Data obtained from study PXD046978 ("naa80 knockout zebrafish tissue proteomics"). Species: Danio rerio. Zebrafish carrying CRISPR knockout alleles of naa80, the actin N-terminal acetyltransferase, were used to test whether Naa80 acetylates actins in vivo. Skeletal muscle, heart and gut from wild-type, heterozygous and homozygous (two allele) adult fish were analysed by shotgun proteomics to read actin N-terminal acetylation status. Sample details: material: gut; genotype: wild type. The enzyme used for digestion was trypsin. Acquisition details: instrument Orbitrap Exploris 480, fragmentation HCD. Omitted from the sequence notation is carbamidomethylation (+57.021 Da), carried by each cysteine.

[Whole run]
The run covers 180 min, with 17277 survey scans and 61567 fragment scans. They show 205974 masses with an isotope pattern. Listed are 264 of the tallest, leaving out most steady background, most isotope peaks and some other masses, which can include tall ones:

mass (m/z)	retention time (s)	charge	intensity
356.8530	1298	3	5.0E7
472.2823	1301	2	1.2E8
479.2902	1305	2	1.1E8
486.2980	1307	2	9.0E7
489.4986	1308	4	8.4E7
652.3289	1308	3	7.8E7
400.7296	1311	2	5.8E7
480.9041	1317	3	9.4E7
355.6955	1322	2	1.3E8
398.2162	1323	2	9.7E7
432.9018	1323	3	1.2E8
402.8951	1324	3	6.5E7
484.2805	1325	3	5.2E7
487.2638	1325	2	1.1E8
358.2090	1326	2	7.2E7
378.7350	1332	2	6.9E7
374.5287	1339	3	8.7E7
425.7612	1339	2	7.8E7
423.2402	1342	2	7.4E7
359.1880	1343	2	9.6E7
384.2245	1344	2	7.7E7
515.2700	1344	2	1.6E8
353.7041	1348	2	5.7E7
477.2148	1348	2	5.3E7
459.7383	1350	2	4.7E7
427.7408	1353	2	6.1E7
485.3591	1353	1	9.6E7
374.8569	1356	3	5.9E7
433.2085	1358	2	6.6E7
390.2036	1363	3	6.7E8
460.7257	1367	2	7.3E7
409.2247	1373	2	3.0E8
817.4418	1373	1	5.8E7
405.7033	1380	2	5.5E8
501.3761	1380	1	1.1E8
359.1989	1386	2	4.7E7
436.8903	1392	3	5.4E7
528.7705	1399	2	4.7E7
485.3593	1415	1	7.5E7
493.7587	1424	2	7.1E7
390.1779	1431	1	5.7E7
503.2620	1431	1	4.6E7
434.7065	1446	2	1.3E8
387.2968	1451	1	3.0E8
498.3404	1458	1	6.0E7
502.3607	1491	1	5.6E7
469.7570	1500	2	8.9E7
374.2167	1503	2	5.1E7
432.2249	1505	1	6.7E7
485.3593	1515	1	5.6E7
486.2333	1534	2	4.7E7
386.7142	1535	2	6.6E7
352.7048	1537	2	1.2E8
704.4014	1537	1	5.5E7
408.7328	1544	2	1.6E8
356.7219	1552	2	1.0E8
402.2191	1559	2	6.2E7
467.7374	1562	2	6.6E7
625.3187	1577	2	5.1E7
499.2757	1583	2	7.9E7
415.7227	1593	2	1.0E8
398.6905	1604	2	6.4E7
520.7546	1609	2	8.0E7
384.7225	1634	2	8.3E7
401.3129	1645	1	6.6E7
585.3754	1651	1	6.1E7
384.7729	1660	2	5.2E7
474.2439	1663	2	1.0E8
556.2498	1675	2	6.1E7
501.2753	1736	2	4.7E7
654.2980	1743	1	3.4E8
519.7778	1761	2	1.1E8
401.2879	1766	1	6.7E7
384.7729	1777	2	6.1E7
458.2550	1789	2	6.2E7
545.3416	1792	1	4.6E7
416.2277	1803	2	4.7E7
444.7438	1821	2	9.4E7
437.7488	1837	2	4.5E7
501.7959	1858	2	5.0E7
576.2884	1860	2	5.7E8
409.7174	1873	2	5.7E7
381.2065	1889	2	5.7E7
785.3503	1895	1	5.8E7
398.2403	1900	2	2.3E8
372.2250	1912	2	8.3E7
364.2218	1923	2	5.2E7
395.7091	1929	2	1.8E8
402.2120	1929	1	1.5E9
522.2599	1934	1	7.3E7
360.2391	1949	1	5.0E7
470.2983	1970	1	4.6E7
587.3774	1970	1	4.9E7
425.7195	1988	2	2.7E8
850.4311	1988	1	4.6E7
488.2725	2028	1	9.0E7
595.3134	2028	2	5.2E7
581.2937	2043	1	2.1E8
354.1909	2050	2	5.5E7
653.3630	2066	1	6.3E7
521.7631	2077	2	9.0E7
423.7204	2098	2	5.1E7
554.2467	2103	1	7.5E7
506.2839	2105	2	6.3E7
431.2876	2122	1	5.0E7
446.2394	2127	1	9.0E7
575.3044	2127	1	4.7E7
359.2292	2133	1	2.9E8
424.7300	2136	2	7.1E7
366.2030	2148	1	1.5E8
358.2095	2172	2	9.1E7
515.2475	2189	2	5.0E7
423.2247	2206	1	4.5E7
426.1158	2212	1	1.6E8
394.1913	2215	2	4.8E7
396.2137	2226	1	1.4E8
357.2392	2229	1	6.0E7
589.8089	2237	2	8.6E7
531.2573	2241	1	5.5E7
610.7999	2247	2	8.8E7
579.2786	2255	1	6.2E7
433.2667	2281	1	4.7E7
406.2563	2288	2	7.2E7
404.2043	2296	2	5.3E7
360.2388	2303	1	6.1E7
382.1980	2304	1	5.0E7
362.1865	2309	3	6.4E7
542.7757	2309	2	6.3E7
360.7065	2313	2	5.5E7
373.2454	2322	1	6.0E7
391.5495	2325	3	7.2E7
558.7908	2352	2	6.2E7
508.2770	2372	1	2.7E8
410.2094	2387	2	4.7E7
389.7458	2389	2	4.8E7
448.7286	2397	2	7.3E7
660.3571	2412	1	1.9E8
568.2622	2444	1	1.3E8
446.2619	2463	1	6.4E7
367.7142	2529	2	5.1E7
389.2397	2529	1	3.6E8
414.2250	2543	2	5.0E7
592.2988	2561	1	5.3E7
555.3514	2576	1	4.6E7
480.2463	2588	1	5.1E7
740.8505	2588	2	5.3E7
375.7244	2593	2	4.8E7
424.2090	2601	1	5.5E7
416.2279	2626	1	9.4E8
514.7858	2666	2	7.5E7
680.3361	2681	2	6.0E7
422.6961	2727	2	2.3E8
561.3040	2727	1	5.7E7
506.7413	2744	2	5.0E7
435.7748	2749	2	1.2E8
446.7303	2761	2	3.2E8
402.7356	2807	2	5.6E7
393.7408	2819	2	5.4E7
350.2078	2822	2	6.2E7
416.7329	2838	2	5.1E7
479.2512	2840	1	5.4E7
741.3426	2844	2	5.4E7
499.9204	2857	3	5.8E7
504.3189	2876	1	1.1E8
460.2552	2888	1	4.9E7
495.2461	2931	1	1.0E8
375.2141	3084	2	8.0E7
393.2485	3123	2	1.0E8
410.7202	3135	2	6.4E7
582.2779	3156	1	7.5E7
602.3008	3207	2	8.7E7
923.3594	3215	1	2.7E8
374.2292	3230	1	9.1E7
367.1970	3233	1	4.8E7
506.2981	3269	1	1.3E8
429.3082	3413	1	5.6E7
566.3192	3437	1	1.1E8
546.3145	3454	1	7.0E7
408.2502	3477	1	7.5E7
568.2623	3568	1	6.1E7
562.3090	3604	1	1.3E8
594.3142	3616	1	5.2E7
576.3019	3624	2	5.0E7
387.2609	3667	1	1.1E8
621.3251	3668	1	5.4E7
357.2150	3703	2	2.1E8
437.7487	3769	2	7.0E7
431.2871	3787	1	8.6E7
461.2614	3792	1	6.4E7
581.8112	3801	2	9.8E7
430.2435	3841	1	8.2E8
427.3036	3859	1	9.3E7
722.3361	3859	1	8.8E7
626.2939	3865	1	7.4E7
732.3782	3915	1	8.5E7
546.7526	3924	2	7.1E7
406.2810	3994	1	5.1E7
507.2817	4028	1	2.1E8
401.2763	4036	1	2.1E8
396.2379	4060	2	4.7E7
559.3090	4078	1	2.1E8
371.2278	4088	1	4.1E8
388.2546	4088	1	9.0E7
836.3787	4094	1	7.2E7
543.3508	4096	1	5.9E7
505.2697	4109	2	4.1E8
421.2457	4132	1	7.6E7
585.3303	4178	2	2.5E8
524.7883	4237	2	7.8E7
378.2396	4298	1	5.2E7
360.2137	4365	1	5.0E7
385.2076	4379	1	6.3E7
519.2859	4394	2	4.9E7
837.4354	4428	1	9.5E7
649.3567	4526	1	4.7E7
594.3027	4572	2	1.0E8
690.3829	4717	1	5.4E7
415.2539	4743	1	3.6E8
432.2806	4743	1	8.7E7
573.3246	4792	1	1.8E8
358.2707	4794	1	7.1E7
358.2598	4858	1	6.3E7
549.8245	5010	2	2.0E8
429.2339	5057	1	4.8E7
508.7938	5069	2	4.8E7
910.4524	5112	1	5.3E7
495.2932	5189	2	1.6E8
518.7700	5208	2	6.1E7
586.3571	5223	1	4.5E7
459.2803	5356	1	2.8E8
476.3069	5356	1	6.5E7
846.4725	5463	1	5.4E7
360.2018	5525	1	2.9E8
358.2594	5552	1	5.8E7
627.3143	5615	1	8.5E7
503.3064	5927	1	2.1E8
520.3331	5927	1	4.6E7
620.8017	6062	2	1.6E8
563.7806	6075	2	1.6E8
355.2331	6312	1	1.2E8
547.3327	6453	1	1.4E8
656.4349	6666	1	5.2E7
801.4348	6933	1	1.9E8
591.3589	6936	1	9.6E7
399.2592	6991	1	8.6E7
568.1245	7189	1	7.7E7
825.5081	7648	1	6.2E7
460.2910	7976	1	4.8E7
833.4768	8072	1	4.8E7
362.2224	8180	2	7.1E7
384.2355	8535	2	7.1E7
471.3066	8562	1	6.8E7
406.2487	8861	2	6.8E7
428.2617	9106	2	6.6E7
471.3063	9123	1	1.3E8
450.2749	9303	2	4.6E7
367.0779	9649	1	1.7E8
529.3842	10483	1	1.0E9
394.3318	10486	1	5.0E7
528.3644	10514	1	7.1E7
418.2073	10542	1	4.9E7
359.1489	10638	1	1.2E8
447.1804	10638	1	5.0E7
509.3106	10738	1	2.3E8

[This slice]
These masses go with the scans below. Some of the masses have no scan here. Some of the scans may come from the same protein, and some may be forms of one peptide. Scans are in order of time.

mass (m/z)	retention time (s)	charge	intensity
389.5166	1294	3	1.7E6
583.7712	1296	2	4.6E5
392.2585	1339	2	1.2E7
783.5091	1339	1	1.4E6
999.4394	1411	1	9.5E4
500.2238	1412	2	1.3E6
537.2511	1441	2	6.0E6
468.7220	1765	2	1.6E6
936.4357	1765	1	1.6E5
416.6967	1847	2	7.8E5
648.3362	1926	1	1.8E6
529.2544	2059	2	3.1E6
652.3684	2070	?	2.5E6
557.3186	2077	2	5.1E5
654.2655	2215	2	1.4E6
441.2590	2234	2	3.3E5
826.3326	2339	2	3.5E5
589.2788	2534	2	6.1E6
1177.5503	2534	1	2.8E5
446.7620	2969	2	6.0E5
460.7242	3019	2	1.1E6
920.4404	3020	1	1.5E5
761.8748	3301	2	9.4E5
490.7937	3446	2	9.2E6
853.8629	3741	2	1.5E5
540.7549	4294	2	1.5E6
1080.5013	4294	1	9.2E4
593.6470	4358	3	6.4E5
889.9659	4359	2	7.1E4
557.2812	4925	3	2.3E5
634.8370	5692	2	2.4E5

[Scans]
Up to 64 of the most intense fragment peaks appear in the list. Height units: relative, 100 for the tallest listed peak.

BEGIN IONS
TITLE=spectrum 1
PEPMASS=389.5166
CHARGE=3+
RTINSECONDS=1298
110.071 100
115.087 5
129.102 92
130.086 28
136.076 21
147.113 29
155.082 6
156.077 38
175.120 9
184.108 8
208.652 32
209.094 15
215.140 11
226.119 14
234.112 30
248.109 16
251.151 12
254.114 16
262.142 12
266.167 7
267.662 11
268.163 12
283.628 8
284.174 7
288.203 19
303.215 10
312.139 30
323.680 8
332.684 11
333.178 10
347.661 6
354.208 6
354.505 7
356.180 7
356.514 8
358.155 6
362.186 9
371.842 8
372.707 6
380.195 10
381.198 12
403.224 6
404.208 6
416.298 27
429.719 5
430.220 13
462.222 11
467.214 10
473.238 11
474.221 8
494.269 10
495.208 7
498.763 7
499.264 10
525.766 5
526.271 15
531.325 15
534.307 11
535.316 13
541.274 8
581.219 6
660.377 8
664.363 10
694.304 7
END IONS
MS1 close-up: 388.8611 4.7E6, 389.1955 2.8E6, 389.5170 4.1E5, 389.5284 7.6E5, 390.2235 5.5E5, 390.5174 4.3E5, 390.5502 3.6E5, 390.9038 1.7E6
Peak identities: imm(H) at 110.071; y1-H2O at 129.102; y1-NH3 at 130.086; imm(Y) at 136.076; y1 at 147.113; int(GAP) at 226.119; b4²⁺ at 248.109; y2 at 262.142; b5²⁺ at 283.628; b6²⁺ at 312.139; b7²⁺ at 347.661; b3 at 358.155; a4 at 467.214; y4 at 473.238; b4 at 495.208; y5-H2O at 526.271; b7 at 694.304
Match: HYGHAGAPNDK
ID confidence: almost certain, 99%
Other contenders: -

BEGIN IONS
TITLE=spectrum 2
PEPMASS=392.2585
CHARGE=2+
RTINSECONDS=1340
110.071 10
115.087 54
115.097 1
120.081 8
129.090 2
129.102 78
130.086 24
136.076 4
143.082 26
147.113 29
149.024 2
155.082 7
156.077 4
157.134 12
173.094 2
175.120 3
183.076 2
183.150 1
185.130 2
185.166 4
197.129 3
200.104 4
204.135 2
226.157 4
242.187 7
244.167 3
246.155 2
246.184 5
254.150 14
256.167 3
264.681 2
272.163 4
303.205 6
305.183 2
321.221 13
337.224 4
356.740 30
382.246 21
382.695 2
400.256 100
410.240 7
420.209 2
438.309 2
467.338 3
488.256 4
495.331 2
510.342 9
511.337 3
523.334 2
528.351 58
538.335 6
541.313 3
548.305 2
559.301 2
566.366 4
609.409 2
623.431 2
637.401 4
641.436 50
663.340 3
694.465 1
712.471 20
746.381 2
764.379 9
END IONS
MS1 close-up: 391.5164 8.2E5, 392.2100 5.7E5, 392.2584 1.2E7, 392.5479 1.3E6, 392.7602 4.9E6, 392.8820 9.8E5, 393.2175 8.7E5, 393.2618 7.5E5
Peak identities: a2 at 115.087; y1-H2O at 129.102; y1-NH3 at 130.086; b2 at 143.082; y1 at 147.113; int(PG) at 155.082; int(AI-CO) at 157.134; int(AI) at 185.130; int(KP) at 226.157; int(IK) at 242.187; y2 at 246.184; int(PGV) at 254.150; b3 at 256.167; y5²⁺ at 264.681; y3 at 303.205; y6²⁺ at 321.221; y7²⁺ at 356.740; y4-H2O at 382.246; y4 at 400.256; a6 at 510.342; y5 at 528.351; b6 at 538.335; a7 at 609.409; b7 at 637.401; y6 at 641.436; y7 at 712.471
Match: AAIKPGVK
ID confidence: almost certain, 99%
Other contenders: -

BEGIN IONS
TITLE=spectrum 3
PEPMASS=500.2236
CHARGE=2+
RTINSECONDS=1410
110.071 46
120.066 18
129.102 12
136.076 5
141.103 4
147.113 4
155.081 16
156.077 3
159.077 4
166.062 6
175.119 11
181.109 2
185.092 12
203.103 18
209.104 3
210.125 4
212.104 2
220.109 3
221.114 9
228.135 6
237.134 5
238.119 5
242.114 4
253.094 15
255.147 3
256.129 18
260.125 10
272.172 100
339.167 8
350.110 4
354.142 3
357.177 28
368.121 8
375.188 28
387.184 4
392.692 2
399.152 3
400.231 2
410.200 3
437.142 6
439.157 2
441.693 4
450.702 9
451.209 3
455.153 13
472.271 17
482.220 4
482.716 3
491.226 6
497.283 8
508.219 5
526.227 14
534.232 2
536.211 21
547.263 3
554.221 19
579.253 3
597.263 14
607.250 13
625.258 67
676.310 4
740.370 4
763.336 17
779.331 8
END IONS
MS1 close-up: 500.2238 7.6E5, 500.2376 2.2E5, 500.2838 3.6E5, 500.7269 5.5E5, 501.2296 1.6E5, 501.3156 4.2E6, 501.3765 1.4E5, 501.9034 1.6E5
Peak identities: imm(H) at 110.071; y1 at 120.066; int(PG) at 155.081; int(GT) at 159.077; y2-H2O at 203.103; y2 at 221.114; int(PGT-H2O) at 238.119; b2 at 253.094; int(PGT) at 256.129; y3-H2O at 260.125; b3-H2O at 350.110; y4-H2O at 357.177; b3 at 368.121; y4 at 375.188; b4-H2O at 437.142; b4 at 455.153; a5 at 526.227; b5-H2O at 536.211; b5 at 554.221; a6 at 597.263; b6-H2O at 607.250; b6 at 625.258; b8 at 779.331
Match: HDDSVAPGTT
ID confidence: almost certain, 99%
Other contenders: -

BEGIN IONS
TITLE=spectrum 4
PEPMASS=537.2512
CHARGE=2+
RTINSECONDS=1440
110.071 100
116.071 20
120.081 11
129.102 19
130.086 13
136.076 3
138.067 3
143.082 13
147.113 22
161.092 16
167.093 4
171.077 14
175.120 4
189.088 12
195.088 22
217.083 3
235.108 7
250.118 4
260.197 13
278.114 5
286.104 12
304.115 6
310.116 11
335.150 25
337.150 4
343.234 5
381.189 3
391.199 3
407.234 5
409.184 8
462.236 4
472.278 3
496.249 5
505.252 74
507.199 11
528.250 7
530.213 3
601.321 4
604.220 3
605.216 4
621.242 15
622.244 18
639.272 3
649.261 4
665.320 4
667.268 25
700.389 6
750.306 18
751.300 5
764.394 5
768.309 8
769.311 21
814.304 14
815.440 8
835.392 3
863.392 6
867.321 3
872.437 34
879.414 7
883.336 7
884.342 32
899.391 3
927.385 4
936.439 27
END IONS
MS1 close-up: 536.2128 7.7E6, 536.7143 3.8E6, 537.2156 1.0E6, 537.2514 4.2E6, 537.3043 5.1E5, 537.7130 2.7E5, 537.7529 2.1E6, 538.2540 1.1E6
Peak identities: imm(H) at 110.071; y1-H2O at 129.102; y1-NH3 at 130.086; y1 at 147.113; a2 at 167.093; b2 at 195.088; y2 at 260.197; b3 at 310.116; y3-CH4SO at 343.234; a4 at 381.189; y3 at 407.234; b4 at 409.184; y4-CH4SO at 472.278; parent-CH4SO²⁺ at 505.252; parent-H2O²⁺ at 528.250; y5-CH4SO at 601.321; a6 at 639.272; b6-H2O at 649.261; y5 at 665.320; b6 at 667.268; y6-CH4SO at 700.389; b7-CH4SO at 750.306; y6 at 764.394; b7 at 814.304; b8-CH4SO at 863.392; y8-CH4SO at 872.437; y7 at 879.414; a8 at 899.391; b8 at 927.385; y8 at 936.439
Match: HGDVEEM[Oxidation]LK
ID confidence: almost certain, 99%
Other contenders: -

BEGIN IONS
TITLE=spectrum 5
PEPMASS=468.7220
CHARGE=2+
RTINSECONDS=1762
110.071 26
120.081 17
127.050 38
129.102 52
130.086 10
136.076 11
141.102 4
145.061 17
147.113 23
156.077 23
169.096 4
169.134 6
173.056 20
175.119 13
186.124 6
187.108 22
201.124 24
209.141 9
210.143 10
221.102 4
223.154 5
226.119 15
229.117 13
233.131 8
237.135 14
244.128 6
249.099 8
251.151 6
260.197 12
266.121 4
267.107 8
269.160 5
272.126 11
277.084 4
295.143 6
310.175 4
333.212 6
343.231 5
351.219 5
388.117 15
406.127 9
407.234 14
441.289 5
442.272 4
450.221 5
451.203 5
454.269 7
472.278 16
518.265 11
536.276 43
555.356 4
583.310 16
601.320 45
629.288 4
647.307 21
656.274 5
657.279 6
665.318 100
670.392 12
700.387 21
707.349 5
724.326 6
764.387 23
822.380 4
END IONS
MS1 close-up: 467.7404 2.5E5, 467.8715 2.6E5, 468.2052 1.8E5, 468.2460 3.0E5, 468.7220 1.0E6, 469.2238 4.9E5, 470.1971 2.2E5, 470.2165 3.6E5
Relative to scan 4, this peptide measures about 137.06 Da lighter. Shared peaks include that scan's y1, y2, y3, y5 and y6. Shifted by that mass: scan 4's b3 to 173.056 (b2 here), b4 to 272.126 (b3 here).
Peak identities: y1-H2O at 129.102; y1-NH3 at 130.086; a2 at 145.061; y1 at 147.113; b2 at 173.056; a3 at 244.128; y2 at 260.197; b3 at 272.126; int(EEM[Oxidation]-H2O) at 388.117; int(EEM[Oxidation]) at 406.127; y3 at 407.234; y4-CH4SO at 472.278; y4-H2O at 518.265; y4 at 536.276; y5-CH4SO at 601.320; y5-H2O at 647.307; y5 at 665.318; y6-CH4SO at 700.387; y6 at 764.387
Match: GDVEEM[Oxidation]LK
ID confidence: almost certain, 99%
Other contenders: -

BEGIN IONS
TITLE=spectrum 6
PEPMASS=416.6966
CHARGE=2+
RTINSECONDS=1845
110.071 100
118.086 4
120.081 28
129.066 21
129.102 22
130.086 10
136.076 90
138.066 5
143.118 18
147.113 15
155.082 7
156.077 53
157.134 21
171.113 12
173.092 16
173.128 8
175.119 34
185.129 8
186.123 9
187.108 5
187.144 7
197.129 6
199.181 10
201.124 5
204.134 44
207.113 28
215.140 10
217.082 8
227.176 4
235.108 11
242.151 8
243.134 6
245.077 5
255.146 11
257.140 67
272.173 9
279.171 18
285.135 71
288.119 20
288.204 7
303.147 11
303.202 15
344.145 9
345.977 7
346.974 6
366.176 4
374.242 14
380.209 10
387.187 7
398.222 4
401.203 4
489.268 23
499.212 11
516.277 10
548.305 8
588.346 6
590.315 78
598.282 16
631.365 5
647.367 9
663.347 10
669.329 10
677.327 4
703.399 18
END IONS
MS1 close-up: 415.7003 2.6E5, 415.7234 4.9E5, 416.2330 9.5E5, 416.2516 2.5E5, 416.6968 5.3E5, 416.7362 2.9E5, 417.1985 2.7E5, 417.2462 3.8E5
Peak identities: imm(H) at 110.071; imm(Y) at 136.076; y1-H2O at 138.066; y1 at 156.077; a2 at 207.113; b2 at 235.108; y2 at 255.146; int(VDE) at 344.145; y3-H2O at 366.176; y4 at 499.212; y5 at 598.282; y6 at 669.329; b6 at 677.327
Match: YAVDEVH
ID confidence: more likely than not, 65%
Other contenders: -

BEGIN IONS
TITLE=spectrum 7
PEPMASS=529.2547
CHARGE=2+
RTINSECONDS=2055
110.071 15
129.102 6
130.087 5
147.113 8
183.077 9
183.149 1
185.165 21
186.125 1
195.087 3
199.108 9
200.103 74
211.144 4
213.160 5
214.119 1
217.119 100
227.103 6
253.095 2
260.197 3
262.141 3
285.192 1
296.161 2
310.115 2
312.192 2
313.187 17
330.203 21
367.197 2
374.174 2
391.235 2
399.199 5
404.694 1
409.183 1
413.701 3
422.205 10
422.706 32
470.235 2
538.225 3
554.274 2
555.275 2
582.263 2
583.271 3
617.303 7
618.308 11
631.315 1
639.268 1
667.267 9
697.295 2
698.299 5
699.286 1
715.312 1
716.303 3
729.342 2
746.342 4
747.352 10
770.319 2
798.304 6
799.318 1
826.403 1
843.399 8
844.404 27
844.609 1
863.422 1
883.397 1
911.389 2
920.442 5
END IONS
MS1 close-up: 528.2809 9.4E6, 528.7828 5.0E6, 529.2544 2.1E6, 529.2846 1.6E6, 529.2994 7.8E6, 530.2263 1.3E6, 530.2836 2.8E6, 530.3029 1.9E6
Against scan 4, this peptide measures about 15.99 Da lighter. Recurring here: that scan's b2, b3, b4, b6, y1 and y2. Shifted by that mass: scan 4's b7 to 798.304, b8 to 911.389, y3 to 391.235, y7 to 863.422, y8 to 920.442.
Peak identities: imm(H) at 110.071; y1-H2O at 129.102; y1-NH3 at 130.087; y1 at 147.113; b2 at 195.087; y2 at 260.197; b3 at 310.115; y3 at 391.235; b4 at 409.183; b5 at 538.225; y5-H2O at 631.315; a6 at 639.268; b6 at 667.267; b7 at 798.304; y7 at 863.422; a8 at 883.397; b8 at 911.389; y8 at 920.442
Match: HGDVEEMLK
ID confidence: highly likely, 90%
Other contenders: -

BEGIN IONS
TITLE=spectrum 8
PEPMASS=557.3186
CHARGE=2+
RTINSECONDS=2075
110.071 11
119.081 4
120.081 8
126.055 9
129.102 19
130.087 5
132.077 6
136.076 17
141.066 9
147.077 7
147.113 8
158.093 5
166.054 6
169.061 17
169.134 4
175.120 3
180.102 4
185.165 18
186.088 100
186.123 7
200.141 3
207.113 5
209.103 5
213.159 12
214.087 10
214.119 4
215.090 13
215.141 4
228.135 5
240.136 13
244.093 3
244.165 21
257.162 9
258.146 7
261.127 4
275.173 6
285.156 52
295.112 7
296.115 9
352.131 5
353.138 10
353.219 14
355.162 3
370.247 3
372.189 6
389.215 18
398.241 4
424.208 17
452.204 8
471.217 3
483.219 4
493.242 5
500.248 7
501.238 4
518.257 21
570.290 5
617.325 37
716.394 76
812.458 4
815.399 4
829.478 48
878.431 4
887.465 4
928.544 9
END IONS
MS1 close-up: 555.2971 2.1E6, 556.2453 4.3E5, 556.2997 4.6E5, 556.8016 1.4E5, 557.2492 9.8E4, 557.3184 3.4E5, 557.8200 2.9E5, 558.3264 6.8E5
Peak identities: y1-H2O at 129.102; y1-NH3 at 130.087; y1 at 147.113; a2 at 158.093; b2-NH3 at 169.061; int(VI-CO) at 185.165; b2 at 186.088; int(NV-CO) at 186.123; int(VI) at 213.159; int(NV) at 214.119; int(EN) at 244.093; a3 at 257.162; y2-NH3 at 258.146; y2 at 275.173; b3 at 285.156; a4 at 370.247; y3-NH3 at 372.189; y3 at 389.215; b4 at 398.241; int(VENQ) at 471.217; y4-H2O at 500.248; y4 at 518.257; y5 at 617.325; y6 at 716.394; y7-NH3 at 812.458; y7 at 829.478; y8 at 928.544
Match: ANVIVVENQK
ID confidence: almost certain, 99%
Other contenders: -

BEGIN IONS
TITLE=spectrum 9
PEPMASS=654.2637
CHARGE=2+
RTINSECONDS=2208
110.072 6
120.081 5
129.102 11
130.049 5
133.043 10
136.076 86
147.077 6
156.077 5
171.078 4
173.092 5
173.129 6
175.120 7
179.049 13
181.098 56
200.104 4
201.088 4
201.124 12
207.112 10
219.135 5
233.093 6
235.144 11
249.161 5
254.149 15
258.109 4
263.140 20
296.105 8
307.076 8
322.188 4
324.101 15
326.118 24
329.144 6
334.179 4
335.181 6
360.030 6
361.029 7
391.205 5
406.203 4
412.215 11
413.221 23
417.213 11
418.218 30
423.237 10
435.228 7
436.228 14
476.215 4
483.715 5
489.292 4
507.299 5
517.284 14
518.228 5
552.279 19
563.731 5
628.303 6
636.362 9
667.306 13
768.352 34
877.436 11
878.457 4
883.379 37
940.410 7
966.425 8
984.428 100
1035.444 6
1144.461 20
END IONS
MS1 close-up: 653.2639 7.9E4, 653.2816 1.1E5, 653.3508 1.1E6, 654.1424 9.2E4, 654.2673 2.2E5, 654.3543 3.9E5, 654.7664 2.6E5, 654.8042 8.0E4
Peak identities: imm(F) at 120.081; imm(C(cam)) at 133.043; imm(Y) at 136.076; y1 at 175.120; a2 at 296.105; y2 at 322.188; b2 at 324.101; y3 at 423.237; y8-H2O²⁺ at 483.715; y4 at 552.279; y9-H2O²⁺ at 563.731; y5 at 667.306; y6 at 768.352; y7 at 883.379; y8-H2O at 966.425; y8 at 984.428; y9 at 1144.461
Match: YCTDTDETFR
ID confidence: almost certain, 99%
Other contenders: -

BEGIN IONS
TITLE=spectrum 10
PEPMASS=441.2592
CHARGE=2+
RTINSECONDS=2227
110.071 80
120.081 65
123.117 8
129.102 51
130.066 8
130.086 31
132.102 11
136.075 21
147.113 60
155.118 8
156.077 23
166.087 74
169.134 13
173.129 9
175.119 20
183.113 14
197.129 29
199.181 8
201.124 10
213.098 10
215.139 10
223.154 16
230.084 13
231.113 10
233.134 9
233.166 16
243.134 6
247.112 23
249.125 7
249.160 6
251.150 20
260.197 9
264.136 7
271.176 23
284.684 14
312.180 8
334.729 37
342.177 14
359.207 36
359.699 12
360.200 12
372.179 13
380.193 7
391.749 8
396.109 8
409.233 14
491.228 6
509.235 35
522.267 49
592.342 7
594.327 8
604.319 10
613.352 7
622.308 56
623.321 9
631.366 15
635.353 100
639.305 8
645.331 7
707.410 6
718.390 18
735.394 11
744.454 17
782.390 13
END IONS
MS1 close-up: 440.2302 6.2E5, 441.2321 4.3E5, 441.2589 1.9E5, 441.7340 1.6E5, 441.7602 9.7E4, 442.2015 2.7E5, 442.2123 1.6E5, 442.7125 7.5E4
Peak identities: imm(H) at 110.071; y1-H2O at 129.102; y1-NH3 at 130.086; y1 at 147.113; a2 at 223.154; b2 at 251.150; y2 at 260.197; b6-H2O²⁺ at 359.207; int(LEE) at 372.179; b3 at 380.193; b4-H2O at 491.228; b4 at 509.235; b5-H2O at 604.319; y5-H2O at 613.352; y5 at 631.366; a6 at 707.410; b6 at 735.394; y6 at 744.454
Match: HLEELLK
ID confidence: almost certain, 99%
Other contenders: -

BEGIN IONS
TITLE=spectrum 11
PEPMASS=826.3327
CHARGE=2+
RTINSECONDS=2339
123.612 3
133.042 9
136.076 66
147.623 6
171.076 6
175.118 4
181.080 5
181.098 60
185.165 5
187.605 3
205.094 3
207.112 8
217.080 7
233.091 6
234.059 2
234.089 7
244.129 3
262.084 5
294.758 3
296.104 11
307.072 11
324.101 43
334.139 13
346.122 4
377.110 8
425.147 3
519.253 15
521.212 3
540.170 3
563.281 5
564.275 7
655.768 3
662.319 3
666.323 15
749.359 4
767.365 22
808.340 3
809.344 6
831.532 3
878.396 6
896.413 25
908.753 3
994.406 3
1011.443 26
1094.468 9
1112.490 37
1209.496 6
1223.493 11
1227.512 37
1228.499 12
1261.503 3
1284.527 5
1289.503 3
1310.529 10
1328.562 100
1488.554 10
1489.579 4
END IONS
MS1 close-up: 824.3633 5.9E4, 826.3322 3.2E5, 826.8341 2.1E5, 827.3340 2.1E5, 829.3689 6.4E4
Against scan 9, the neutral mass is about 344.14 Da heavier. Shared peaks include that scan's b2. Moved by the same mass: scan 9's y1 to 519.253 (y4 here), y2 to 666.323 (y5 here), y3 to 767.365 (y6 here), y4 to 896.413 (y7 here), y5 to 1011.443 (y8 here).
Peak identities: imm(C(cam)) at 133.042; imm(Y) at 136.076; y2-H2O at 217.080; int(CT-CO) at 234.089; int(CT) at 262.084; a2 at 296.104; b2 at 324.101; y3-NH3 at 346.122; int(CTD) at 377.110; b3 at 425.147; y4 at 519.253; b4 at 540.170; y11-H2O²⁺ at 655.768; y5 at 666.323; y6-H2O at 749.359; y6 at 767.365; y7-H2O at 878.396; y7 at 896.413; y8-NH3 at 994.406; y8 at 1011.443; y9-H2O at 1094.468; y9 at 1112.490; y10-H2O at 1209.496; y10 at 1227.512; b10 at 1289.503; y11-H2O at 1310.529; y11 at 1328.562
Match: YCTDTDETFRQES
ID confidence: almost certain, 99%
Other contenders: -

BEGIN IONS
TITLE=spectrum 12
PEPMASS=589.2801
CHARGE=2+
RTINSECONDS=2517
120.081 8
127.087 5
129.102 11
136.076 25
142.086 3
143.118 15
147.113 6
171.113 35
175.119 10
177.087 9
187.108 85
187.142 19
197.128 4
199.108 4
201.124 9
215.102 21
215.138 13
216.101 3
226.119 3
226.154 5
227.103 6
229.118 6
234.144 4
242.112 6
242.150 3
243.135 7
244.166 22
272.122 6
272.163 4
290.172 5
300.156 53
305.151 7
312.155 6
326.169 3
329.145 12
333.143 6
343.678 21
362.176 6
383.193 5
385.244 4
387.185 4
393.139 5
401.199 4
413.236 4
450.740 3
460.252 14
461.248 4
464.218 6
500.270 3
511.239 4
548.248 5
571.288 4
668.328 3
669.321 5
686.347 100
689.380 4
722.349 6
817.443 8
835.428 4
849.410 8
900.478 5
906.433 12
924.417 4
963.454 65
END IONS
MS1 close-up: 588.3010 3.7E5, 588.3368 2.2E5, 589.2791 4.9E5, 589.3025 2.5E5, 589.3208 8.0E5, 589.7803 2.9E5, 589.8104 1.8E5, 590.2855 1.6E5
Peak identities: imm(Y) at 136.076; y1 at 175.119; a2 at 187.108; int(PE-CO) at 199.108; int(VE-CO) at 201.124; b2 at 215.102; int(PE) at 227.103; int(VE) at 229.118; b3 at 272.122; b4 at 329.145; y6²⁺ at 343.678; int(PEGV) at 383.193; y4 at 460.252; y5-H2O at 571.288; y6-NH3 at 669.321; y6 at 686.347; y7 at 849.410; y8 at 906.433; y9 at 963.454
Match: DVGGYPEGVER
ID confidence: almost certain, 99%
Other contenders: -

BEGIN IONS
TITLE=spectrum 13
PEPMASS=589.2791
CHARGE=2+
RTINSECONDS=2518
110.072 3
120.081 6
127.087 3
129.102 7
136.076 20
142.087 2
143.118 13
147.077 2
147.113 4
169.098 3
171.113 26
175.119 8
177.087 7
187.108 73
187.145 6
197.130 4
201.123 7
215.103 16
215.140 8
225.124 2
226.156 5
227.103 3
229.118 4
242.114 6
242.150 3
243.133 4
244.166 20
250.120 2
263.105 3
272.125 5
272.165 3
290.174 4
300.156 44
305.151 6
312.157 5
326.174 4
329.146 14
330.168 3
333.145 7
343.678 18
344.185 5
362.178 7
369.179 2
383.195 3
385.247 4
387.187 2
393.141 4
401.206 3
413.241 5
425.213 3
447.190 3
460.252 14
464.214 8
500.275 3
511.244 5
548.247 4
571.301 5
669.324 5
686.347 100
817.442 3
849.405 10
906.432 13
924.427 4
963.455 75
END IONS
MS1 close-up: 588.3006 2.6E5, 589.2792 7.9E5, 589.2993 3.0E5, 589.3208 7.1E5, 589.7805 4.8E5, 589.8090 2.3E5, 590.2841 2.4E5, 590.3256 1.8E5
Same precursor as scan 12 and at about the same time. The peaks in common include that scan's b4, y1, y4, y6, y6²⁺, y7, y8 and y9.
Peak identities: imm(Y) at 136.076; y1 at 175.119; a2 at 187.108; int(VE-CO) at 201.123; b2 at 215.103; int(PE) at 227.103; int(VE) at 229.118; b3 at 272.125; b4 at 329.146; y6²⁺ at 343.678; int(PEGV) at 383.195; y7²⁺ at 425.213; int(GYPE) at 447.190; y4 at 460.252; y6-NH3 at 669.324; y6 at 686.347; y7 at 849.405; y8 at 906.432; y9 at 963.455
Match: DVGGYPEGVER
ID confidence: almost certain, 99%
Other contenders: -

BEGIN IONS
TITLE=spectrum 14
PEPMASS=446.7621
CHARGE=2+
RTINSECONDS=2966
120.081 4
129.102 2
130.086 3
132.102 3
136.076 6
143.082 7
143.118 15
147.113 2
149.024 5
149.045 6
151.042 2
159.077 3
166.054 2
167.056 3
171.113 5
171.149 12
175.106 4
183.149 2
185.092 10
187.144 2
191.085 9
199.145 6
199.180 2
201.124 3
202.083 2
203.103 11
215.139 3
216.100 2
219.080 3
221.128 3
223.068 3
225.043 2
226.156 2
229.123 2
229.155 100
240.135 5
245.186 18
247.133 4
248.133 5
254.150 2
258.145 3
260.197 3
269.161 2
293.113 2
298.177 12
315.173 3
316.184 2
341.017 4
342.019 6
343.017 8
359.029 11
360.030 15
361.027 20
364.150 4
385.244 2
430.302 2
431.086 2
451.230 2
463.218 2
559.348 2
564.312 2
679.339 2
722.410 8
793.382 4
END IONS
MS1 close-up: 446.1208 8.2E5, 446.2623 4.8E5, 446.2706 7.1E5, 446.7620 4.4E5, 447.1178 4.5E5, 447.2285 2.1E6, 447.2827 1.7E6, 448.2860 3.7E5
Peak identities: y1-H2O at 129.102; y1-NH3 at 130.086; imm(Y) at 136.076; a2 at 143.118; y1 at 147.113; b2 at 171.113; y2 at 260.197; y4 at 430.302; b4 at 463.218; y5 at 559.348; y6 at 722.410
Match: AVYEAVLK
ID confidence: more likely than not, 80%
Other contenders: -

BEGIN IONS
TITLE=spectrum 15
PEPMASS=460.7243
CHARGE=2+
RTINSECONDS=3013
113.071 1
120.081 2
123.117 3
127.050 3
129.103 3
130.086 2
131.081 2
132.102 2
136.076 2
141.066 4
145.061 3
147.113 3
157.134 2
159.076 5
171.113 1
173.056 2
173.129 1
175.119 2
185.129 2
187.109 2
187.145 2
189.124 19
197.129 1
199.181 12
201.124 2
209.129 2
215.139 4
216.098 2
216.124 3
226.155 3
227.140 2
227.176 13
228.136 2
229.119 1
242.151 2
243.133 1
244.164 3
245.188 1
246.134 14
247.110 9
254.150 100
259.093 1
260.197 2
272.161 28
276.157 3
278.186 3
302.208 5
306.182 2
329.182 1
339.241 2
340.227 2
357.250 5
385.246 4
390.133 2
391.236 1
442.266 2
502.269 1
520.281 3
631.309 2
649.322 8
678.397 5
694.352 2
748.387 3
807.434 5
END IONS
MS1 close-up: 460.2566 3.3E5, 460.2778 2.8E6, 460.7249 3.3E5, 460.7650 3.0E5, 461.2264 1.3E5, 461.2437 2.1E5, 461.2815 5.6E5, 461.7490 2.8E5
Relative to scan 5, the neutral mass is about 16.00 Da lighter. The peaks in common include that scan's b2, y1 and y2. Moved by the same mass: scan 5's y3 to 391.236, y4 to 520.281, y5 to 649.322, y6 to 748.387.
Peak identities: y1-H2O at 129.103; y1-NH3 at 130.086; a2 at 145.061; y1 at 147.113; b2 at 173.056; y2 at 260.197; y3 at 391.236; y4-H2O at 502.269; y4 at 520.281; y5-H2O at 631.309; y5 at 649.322; y6 at 748.387
Match: GDVEEMLK
ID confidence: highly likely, 90%
Other contenders: -

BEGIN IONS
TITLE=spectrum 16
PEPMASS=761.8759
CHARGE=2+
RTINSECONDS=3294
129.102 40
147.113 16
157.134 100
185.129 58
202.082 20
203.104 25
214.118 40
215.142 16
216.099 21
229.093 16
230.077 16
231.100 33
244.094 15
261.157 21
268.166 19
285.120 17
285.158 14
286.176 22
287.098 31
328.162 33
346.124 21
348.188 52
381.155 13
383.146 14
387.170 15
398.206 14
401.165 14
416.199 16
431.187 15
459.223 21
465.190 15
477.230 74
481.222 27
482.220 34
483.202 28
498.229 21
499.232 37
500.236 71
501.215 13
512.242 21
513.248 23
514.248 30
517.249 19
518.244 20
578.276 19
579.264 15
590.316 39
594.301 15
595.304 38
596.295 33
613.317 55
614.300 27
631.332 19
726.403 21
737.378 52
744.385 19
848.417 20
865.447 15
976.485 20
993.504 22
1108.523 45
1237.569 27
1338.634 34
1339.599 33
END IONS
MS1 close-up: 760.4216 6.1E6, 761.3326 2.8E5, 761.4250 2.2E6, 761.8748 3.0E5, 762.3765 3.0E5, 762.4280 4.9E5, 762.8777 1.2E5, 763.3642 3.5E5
Peak identities: y1-H2O at 129.102; y1 at 147.113; a2 at 157.134; b2 at 185.129; y2 at 261.157; b3-H2O at 268.166; b3 at 286.176; int(TED) at 346.124; y3 at 348.188; y4-H2O at 459.223; y4 at 477.230; b5-H2O at 512.242; y5 at 590.316; y6 at 737.378; y7-NH3 at 848.417; y7 at 865.447; y8-NH3 at 976.485; y8 at 993.504; y9 at 1108.523; y10 at 1237.569; y11 at 1338.634
Match: ALTEDQQFIESNK
ID confidence: almost certain, 99%
Other contenders: -

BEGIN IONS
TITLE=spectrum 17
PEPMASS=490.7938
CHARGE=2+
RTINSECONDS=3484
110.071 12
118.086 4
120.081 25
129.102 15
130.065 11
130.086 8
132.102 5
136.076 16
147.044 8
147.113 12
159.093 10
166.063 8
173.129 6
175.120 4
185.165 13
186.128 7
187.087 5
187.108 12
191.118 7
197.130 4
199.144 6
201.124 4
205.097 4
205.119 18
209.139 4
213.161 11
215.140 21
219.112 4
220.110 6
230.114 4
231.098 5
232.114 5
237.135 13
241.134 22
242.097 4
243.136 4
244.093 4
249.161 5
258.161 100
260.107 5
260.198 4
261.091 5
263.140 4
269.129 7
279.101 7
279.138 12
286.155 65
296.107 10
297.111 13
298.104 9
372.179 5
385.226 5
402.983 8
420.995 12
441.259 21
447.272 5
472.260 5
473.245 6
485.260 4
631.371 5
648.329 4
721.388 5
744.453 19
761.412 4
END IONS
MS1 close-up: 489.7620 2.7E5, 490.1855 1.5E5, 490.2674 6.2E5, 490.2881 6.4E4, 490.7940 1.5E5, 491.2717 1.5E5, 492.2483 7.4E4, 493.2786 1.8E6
Relative to scan 10, this peptide measures about 99.07 Da heavier. Shared peaks include that scan's y1, y2, y5 and y6.
Peak identities: imm(H) at 110.071; y1-H2O at 129.102; y1-NH3 at 130.086; y1 at 147.113; a2 at 209.139; b2 at 237.135; y2 at 260.198; y7²⁺ at 441.259; y5 at 631.371; b6 at 721.388; y6 at 744.453
Match: VHLEELLK
ID confidence: more likely than not, 80%
Other contenders: -

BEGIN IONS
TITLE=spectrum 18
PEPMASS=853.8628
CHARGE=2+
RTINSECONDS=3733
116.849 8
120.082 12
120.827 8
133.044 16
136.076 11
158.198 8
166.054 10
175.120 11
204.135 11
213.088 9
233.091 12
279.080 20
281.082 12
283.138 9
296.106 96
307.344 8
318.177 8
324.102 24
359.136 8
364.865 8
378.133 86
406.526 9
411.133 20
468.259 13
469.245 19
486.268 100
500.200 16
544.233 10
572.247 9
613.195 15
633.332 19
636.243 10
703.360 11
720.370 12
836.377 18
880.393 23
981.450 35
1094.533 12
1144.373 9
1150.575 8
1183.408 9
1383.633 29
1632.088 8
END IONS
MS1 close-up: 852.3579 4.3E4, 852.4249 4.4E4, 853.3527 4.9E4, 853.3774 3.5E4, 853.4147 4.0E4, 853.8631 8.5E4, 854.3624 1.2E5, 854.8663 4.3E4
Peak identities: imm(F) at 120.082; a1 at 133.044; imm(Y) at 136.076; y2 at 204.135; int(PAN) at 283.138; a2 at 296.106; y3 at 318.177; b2 at 324.102; b3 at 411.133; y5-NH3 at 469.245; y5 at 486.268; b5 at 613.195; y6 at 633.332; y7 at 720.370; y8 at 880.393; y9 at 981.450; y10 at 1094.533; y13 at 1383.633
Match: CYSSDITCSFPANGK
ID confidence: almost certain, 99%
Other contenders: -

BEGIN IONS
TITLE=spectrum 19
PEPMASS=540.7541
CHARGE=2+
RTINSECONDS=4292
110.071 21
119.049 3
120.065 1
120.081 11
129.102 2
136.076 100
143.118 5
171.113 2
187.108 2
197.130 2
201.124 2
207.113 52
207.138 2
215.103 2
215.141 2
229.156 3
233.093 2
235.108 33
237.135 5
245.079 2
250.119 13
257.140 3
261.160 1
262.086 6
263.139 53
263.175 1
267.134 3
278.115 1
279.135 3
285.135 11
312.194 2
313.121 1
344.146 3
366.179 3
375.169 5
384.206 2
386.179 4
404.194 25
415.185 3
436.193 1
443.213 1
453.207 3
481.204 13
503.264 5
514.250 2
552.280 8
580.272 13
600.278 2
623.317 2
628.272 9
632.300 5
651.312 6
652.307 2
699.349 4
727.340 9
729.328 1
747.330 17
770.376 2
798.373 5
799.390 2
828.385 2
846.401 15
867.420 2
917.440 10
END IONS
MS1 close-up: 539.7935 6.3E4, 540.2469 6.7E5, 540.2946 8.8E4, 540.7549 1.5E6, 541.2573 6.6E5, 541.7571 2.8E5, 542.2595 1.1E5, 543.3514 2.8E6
Peak identities: imm(H) at 110.071; y1 at 120.065; imm(F) at 120.081; imm(Y) at 136.076; int(AV-CO) at 143.118; int(AV) at 171.113; int(VD-CO) at 187.108; a2 at 207.113; int(VD) at 215.103; b2 at 235.108; int(VH) at 237.135; int(DE) at 245.079; int(HF-CO) at 257.140; y2 at 267.134; int(HF) at 285.135; int(VDE) at 344.146; int(EVH) at 366.179; int(VHF) at 384.206; y3-H2O at 386.179; y3 at 404.194; int(AVDE) at 415.185; int(VDEV) at 443.213; int(DEVH) at 481.204; y4 at 503.264; y5 at 632.300; y6-H2O at 729.328; y6 at 747.330; y7-H2O at 828.385; y7 at 846.401; y8 at 917.440
Match: YAVDEVHFT
ID confidence: almost certain, 99%
Other contenders: -

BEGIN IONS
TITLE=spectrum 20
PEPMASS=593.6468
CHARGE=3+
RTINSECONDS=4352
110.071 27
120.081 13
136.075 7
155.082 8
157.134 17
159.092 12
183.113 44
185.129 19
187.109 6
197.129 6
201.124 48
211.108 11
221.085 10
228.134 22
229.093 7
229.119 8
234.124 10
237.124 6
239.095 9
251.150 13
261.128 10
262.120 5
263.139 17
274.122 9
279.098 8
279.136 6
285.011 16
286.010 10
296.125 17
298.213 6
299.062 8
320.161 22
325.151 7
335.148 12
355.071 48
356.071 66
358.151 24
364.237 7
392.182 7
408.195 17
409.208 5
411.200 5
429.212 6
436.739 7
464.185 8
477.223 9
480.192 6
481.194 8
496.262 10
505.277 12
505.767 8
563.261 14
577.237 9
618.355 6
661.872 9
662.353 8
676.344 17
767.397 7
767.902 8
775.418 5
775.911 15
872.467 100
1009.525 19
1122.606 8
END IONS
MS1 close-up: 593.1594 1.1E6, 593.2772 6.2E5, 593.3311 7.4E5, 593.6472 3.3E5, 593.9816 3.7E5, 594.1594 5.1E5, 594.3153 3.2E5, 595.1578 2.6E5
Peak identities: imm(H) at 110.071; a2 at 201.124; b2-H2O at 211.108; b2 at 229.119; b3-H2O at 325.151; y2 at 335.148; int(LLH) at 364.237; int(NNSL) at 429.212; y7²⁺ at 436.739; y3 at 464.185; y8-H2O²⁺ at 496.262; y4 at 563.261; y10²⁺ at 618.355; y11²⁺ at 661.872; y5 at 676.344; y13-NH3²⁺ at 767.397; y13-NH3²⁺+i at 767.902; y6 at 775.418; y13²⁺ at 775.911; y7 at 872.467; y8 at 1009.525; y9 at 1122.606
Match: EVNNSLLHPVIVECR
ID confidence: almost certain, 99%
Other contenders: -

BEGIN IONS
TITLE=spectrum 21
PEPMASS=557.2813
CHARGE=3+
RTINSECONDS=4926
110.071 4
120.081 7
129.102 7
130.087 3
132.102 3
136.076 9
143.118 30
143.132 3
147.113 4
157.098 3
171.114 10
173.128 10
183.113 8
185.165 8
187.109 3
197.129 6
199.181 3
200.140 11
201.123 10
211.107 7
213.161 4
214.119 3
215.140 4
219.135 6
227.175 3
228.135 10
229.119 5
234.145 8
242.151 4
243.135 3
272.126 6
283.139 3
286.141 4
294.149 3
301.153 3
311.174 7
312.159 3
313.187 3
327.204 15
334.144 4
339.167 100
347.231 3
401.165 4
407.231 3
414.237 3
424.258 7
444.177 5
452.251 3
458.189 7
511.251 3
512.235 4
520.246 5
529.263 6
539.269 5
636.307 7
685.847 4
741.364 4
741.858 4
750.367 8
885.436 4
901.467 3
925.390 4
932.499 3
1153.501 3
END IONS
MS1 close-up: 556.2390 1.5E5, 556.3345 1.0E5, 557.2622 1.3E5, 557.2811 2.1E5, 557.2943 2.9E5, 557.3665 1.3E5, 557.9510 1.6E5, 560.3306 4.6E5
Peak identities: imm(H) at 110.071; y1-H2O at 129.102; y1-NH3 at 130.087; a2 at 143.118; y1 at 147.113; b2 at 171.114; y4-NH3²⁺ at 215.140; y2 at 234.145; y3 at 347.231; y11²⁺ at 636.307; y12²⁺ at 685.847; y13-H2O²⁺ at 741.364; y13-NH3²⁺ at 741.858; y13²⁺ at 750.367; y8 at 932.499
Match: GLEVSDHELDEVISK
ID confidence: almost certain, 99%
Other contenders: -

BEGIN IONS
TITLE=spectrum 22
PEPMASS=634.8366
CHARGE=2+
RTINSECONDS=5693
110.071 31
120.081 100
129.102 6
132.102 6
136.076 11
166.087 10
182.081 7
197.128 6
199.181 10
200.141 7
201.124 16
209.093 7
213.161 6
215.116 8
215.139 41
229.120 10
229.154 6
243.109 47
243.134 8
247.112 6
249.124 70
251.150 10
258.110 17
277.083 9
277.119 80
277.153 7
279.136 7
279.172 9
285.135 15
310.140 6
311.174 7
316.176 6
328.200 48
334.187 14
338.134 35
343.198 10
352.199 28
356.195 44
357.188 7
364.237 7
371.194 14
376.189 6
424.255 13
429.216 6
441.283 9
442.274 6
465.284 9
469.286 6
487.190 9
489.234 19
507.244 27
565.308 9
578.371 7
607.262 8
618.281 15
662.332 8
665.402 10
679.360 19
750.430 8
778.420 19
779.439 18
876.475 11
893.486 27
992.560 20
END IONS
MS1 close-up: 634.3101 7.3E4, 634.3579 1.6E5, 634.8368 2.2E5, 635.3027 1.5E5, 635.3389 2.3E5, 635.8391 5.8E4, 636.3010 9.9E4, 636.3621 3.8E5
Peak identities: imm(H) at 110.071; imm(F) at 120.081; y2-H2O at 197.128; int(SL) at 201.124; y2 at 215.139; int(EV) at 229.120; a2 at 249.124; int(LH) at 251.150; b2 at 277.119; y3-H2O at 334.187; y3 at 352.199; int(LLH) at 364.237; b3 at 376.189; y4 at 465.284; y5 at 578.371; y6 at 665.402; y7 at 779.439; y8 at 893.486; y9 at 992.560
Match: FEVNNSLLHPV
ID confidence: almost certain, 99%
Other contenders: -

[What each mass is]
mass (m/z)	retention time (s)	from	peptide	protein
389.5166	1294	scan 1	HYGHAGAPNDK	pepd
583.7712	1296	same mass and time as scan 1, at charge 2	HYGHAGAPNDK	pepd
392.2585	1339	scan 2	AAIKPGVK	pepd
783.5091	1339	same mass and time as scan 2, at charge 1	AAIKPGVK	pepd
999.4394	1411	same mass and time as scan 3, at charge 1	HDDSVAPGTT	ferroxidase (Q7ZU12)
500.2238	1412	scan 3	HDDSVAPGTT	ferroxidase (Q7ZU12)
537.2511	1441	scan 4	HGDVEEM[Oxidation]LK	pepd
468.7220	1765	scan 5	GDVEEM[Oxidation]LK	pepd
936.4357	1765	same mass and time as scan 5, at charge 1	GDVEEM[Oxidation]LK	pepd
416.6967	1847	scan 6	YAVDEVH (uncertain)	pepd, if the peptide is right
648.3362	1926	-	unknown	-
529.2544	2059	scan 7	HGDVEEMLK	pepd
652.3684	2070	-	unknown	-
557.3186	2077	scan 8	ANVIVVENQK	acsbg1
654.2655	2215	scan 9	YCTDTDETFR	pepd
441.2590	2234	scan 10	HLEELLK	pepd
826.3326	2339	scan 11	YCTDTDETFRQES	pepd
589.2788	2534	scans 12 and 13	DVGGYPEGVER	pepd
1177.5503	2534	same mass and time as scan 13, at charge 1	DVGGYPEGVER	pepd
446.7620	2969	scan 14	AVYEAVLK (uncertain)	a variant or close relative of pepd, if the peptide is right
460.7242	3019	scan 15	GDVEEMLK	pepd
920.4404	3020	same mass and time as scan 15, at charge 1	GDVEEMLK	pepd
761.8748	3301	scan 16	ALTEDQQFIESNK	ferroxidase (Q7ZU12)
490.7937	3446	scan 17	VHLEELLK (uncertain)	pepd, if the peptide is right
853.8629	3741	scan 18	CYSSDITCSFPANGK	pepd
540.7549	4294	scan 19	YAVDEVHFT	pepd
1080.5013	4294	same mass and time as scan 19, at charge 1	YAVDEVHFT	pepd
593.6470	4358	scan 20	EVNNSLLHPVIVECR	pepd
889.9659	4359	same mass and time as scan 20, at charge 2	EVNNSLLHPVIVECR	pepd
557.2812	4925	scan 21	GLEVSDHELDEVISK	acsbg1
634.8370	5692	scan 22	FEVNNSLLHPV	pepd

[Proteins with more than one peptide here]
- Scans 1, 2, 4, 5, 7, 9, 10, 11, 12, 13, 15, 18, 19, 20 and 22: 12 peptides of Xaa-Pro dipeptidase (pepd, Q7SXT5). These scans cover residues 58-70, 122-130, 170-185, 256-266, 284-298, 319-326, 338-344, 349-357 and 379-389 of its 496 residues. Scans 6, 14 and 17 may belong here too.
- Scans 3 and 16: 2 peptides of ferroxidase (cp, Q7ZU12). These scans cover residues 148-157 and 959-971 of its 1087 residues.
- Scans 8 and 21: 2 peptides of Long-chain-fatty-acid--CoA ligase ACSBG1 (acsbg1, E7FCY5). These scans cover residues 158-167 and 209-223 of its 674 residues.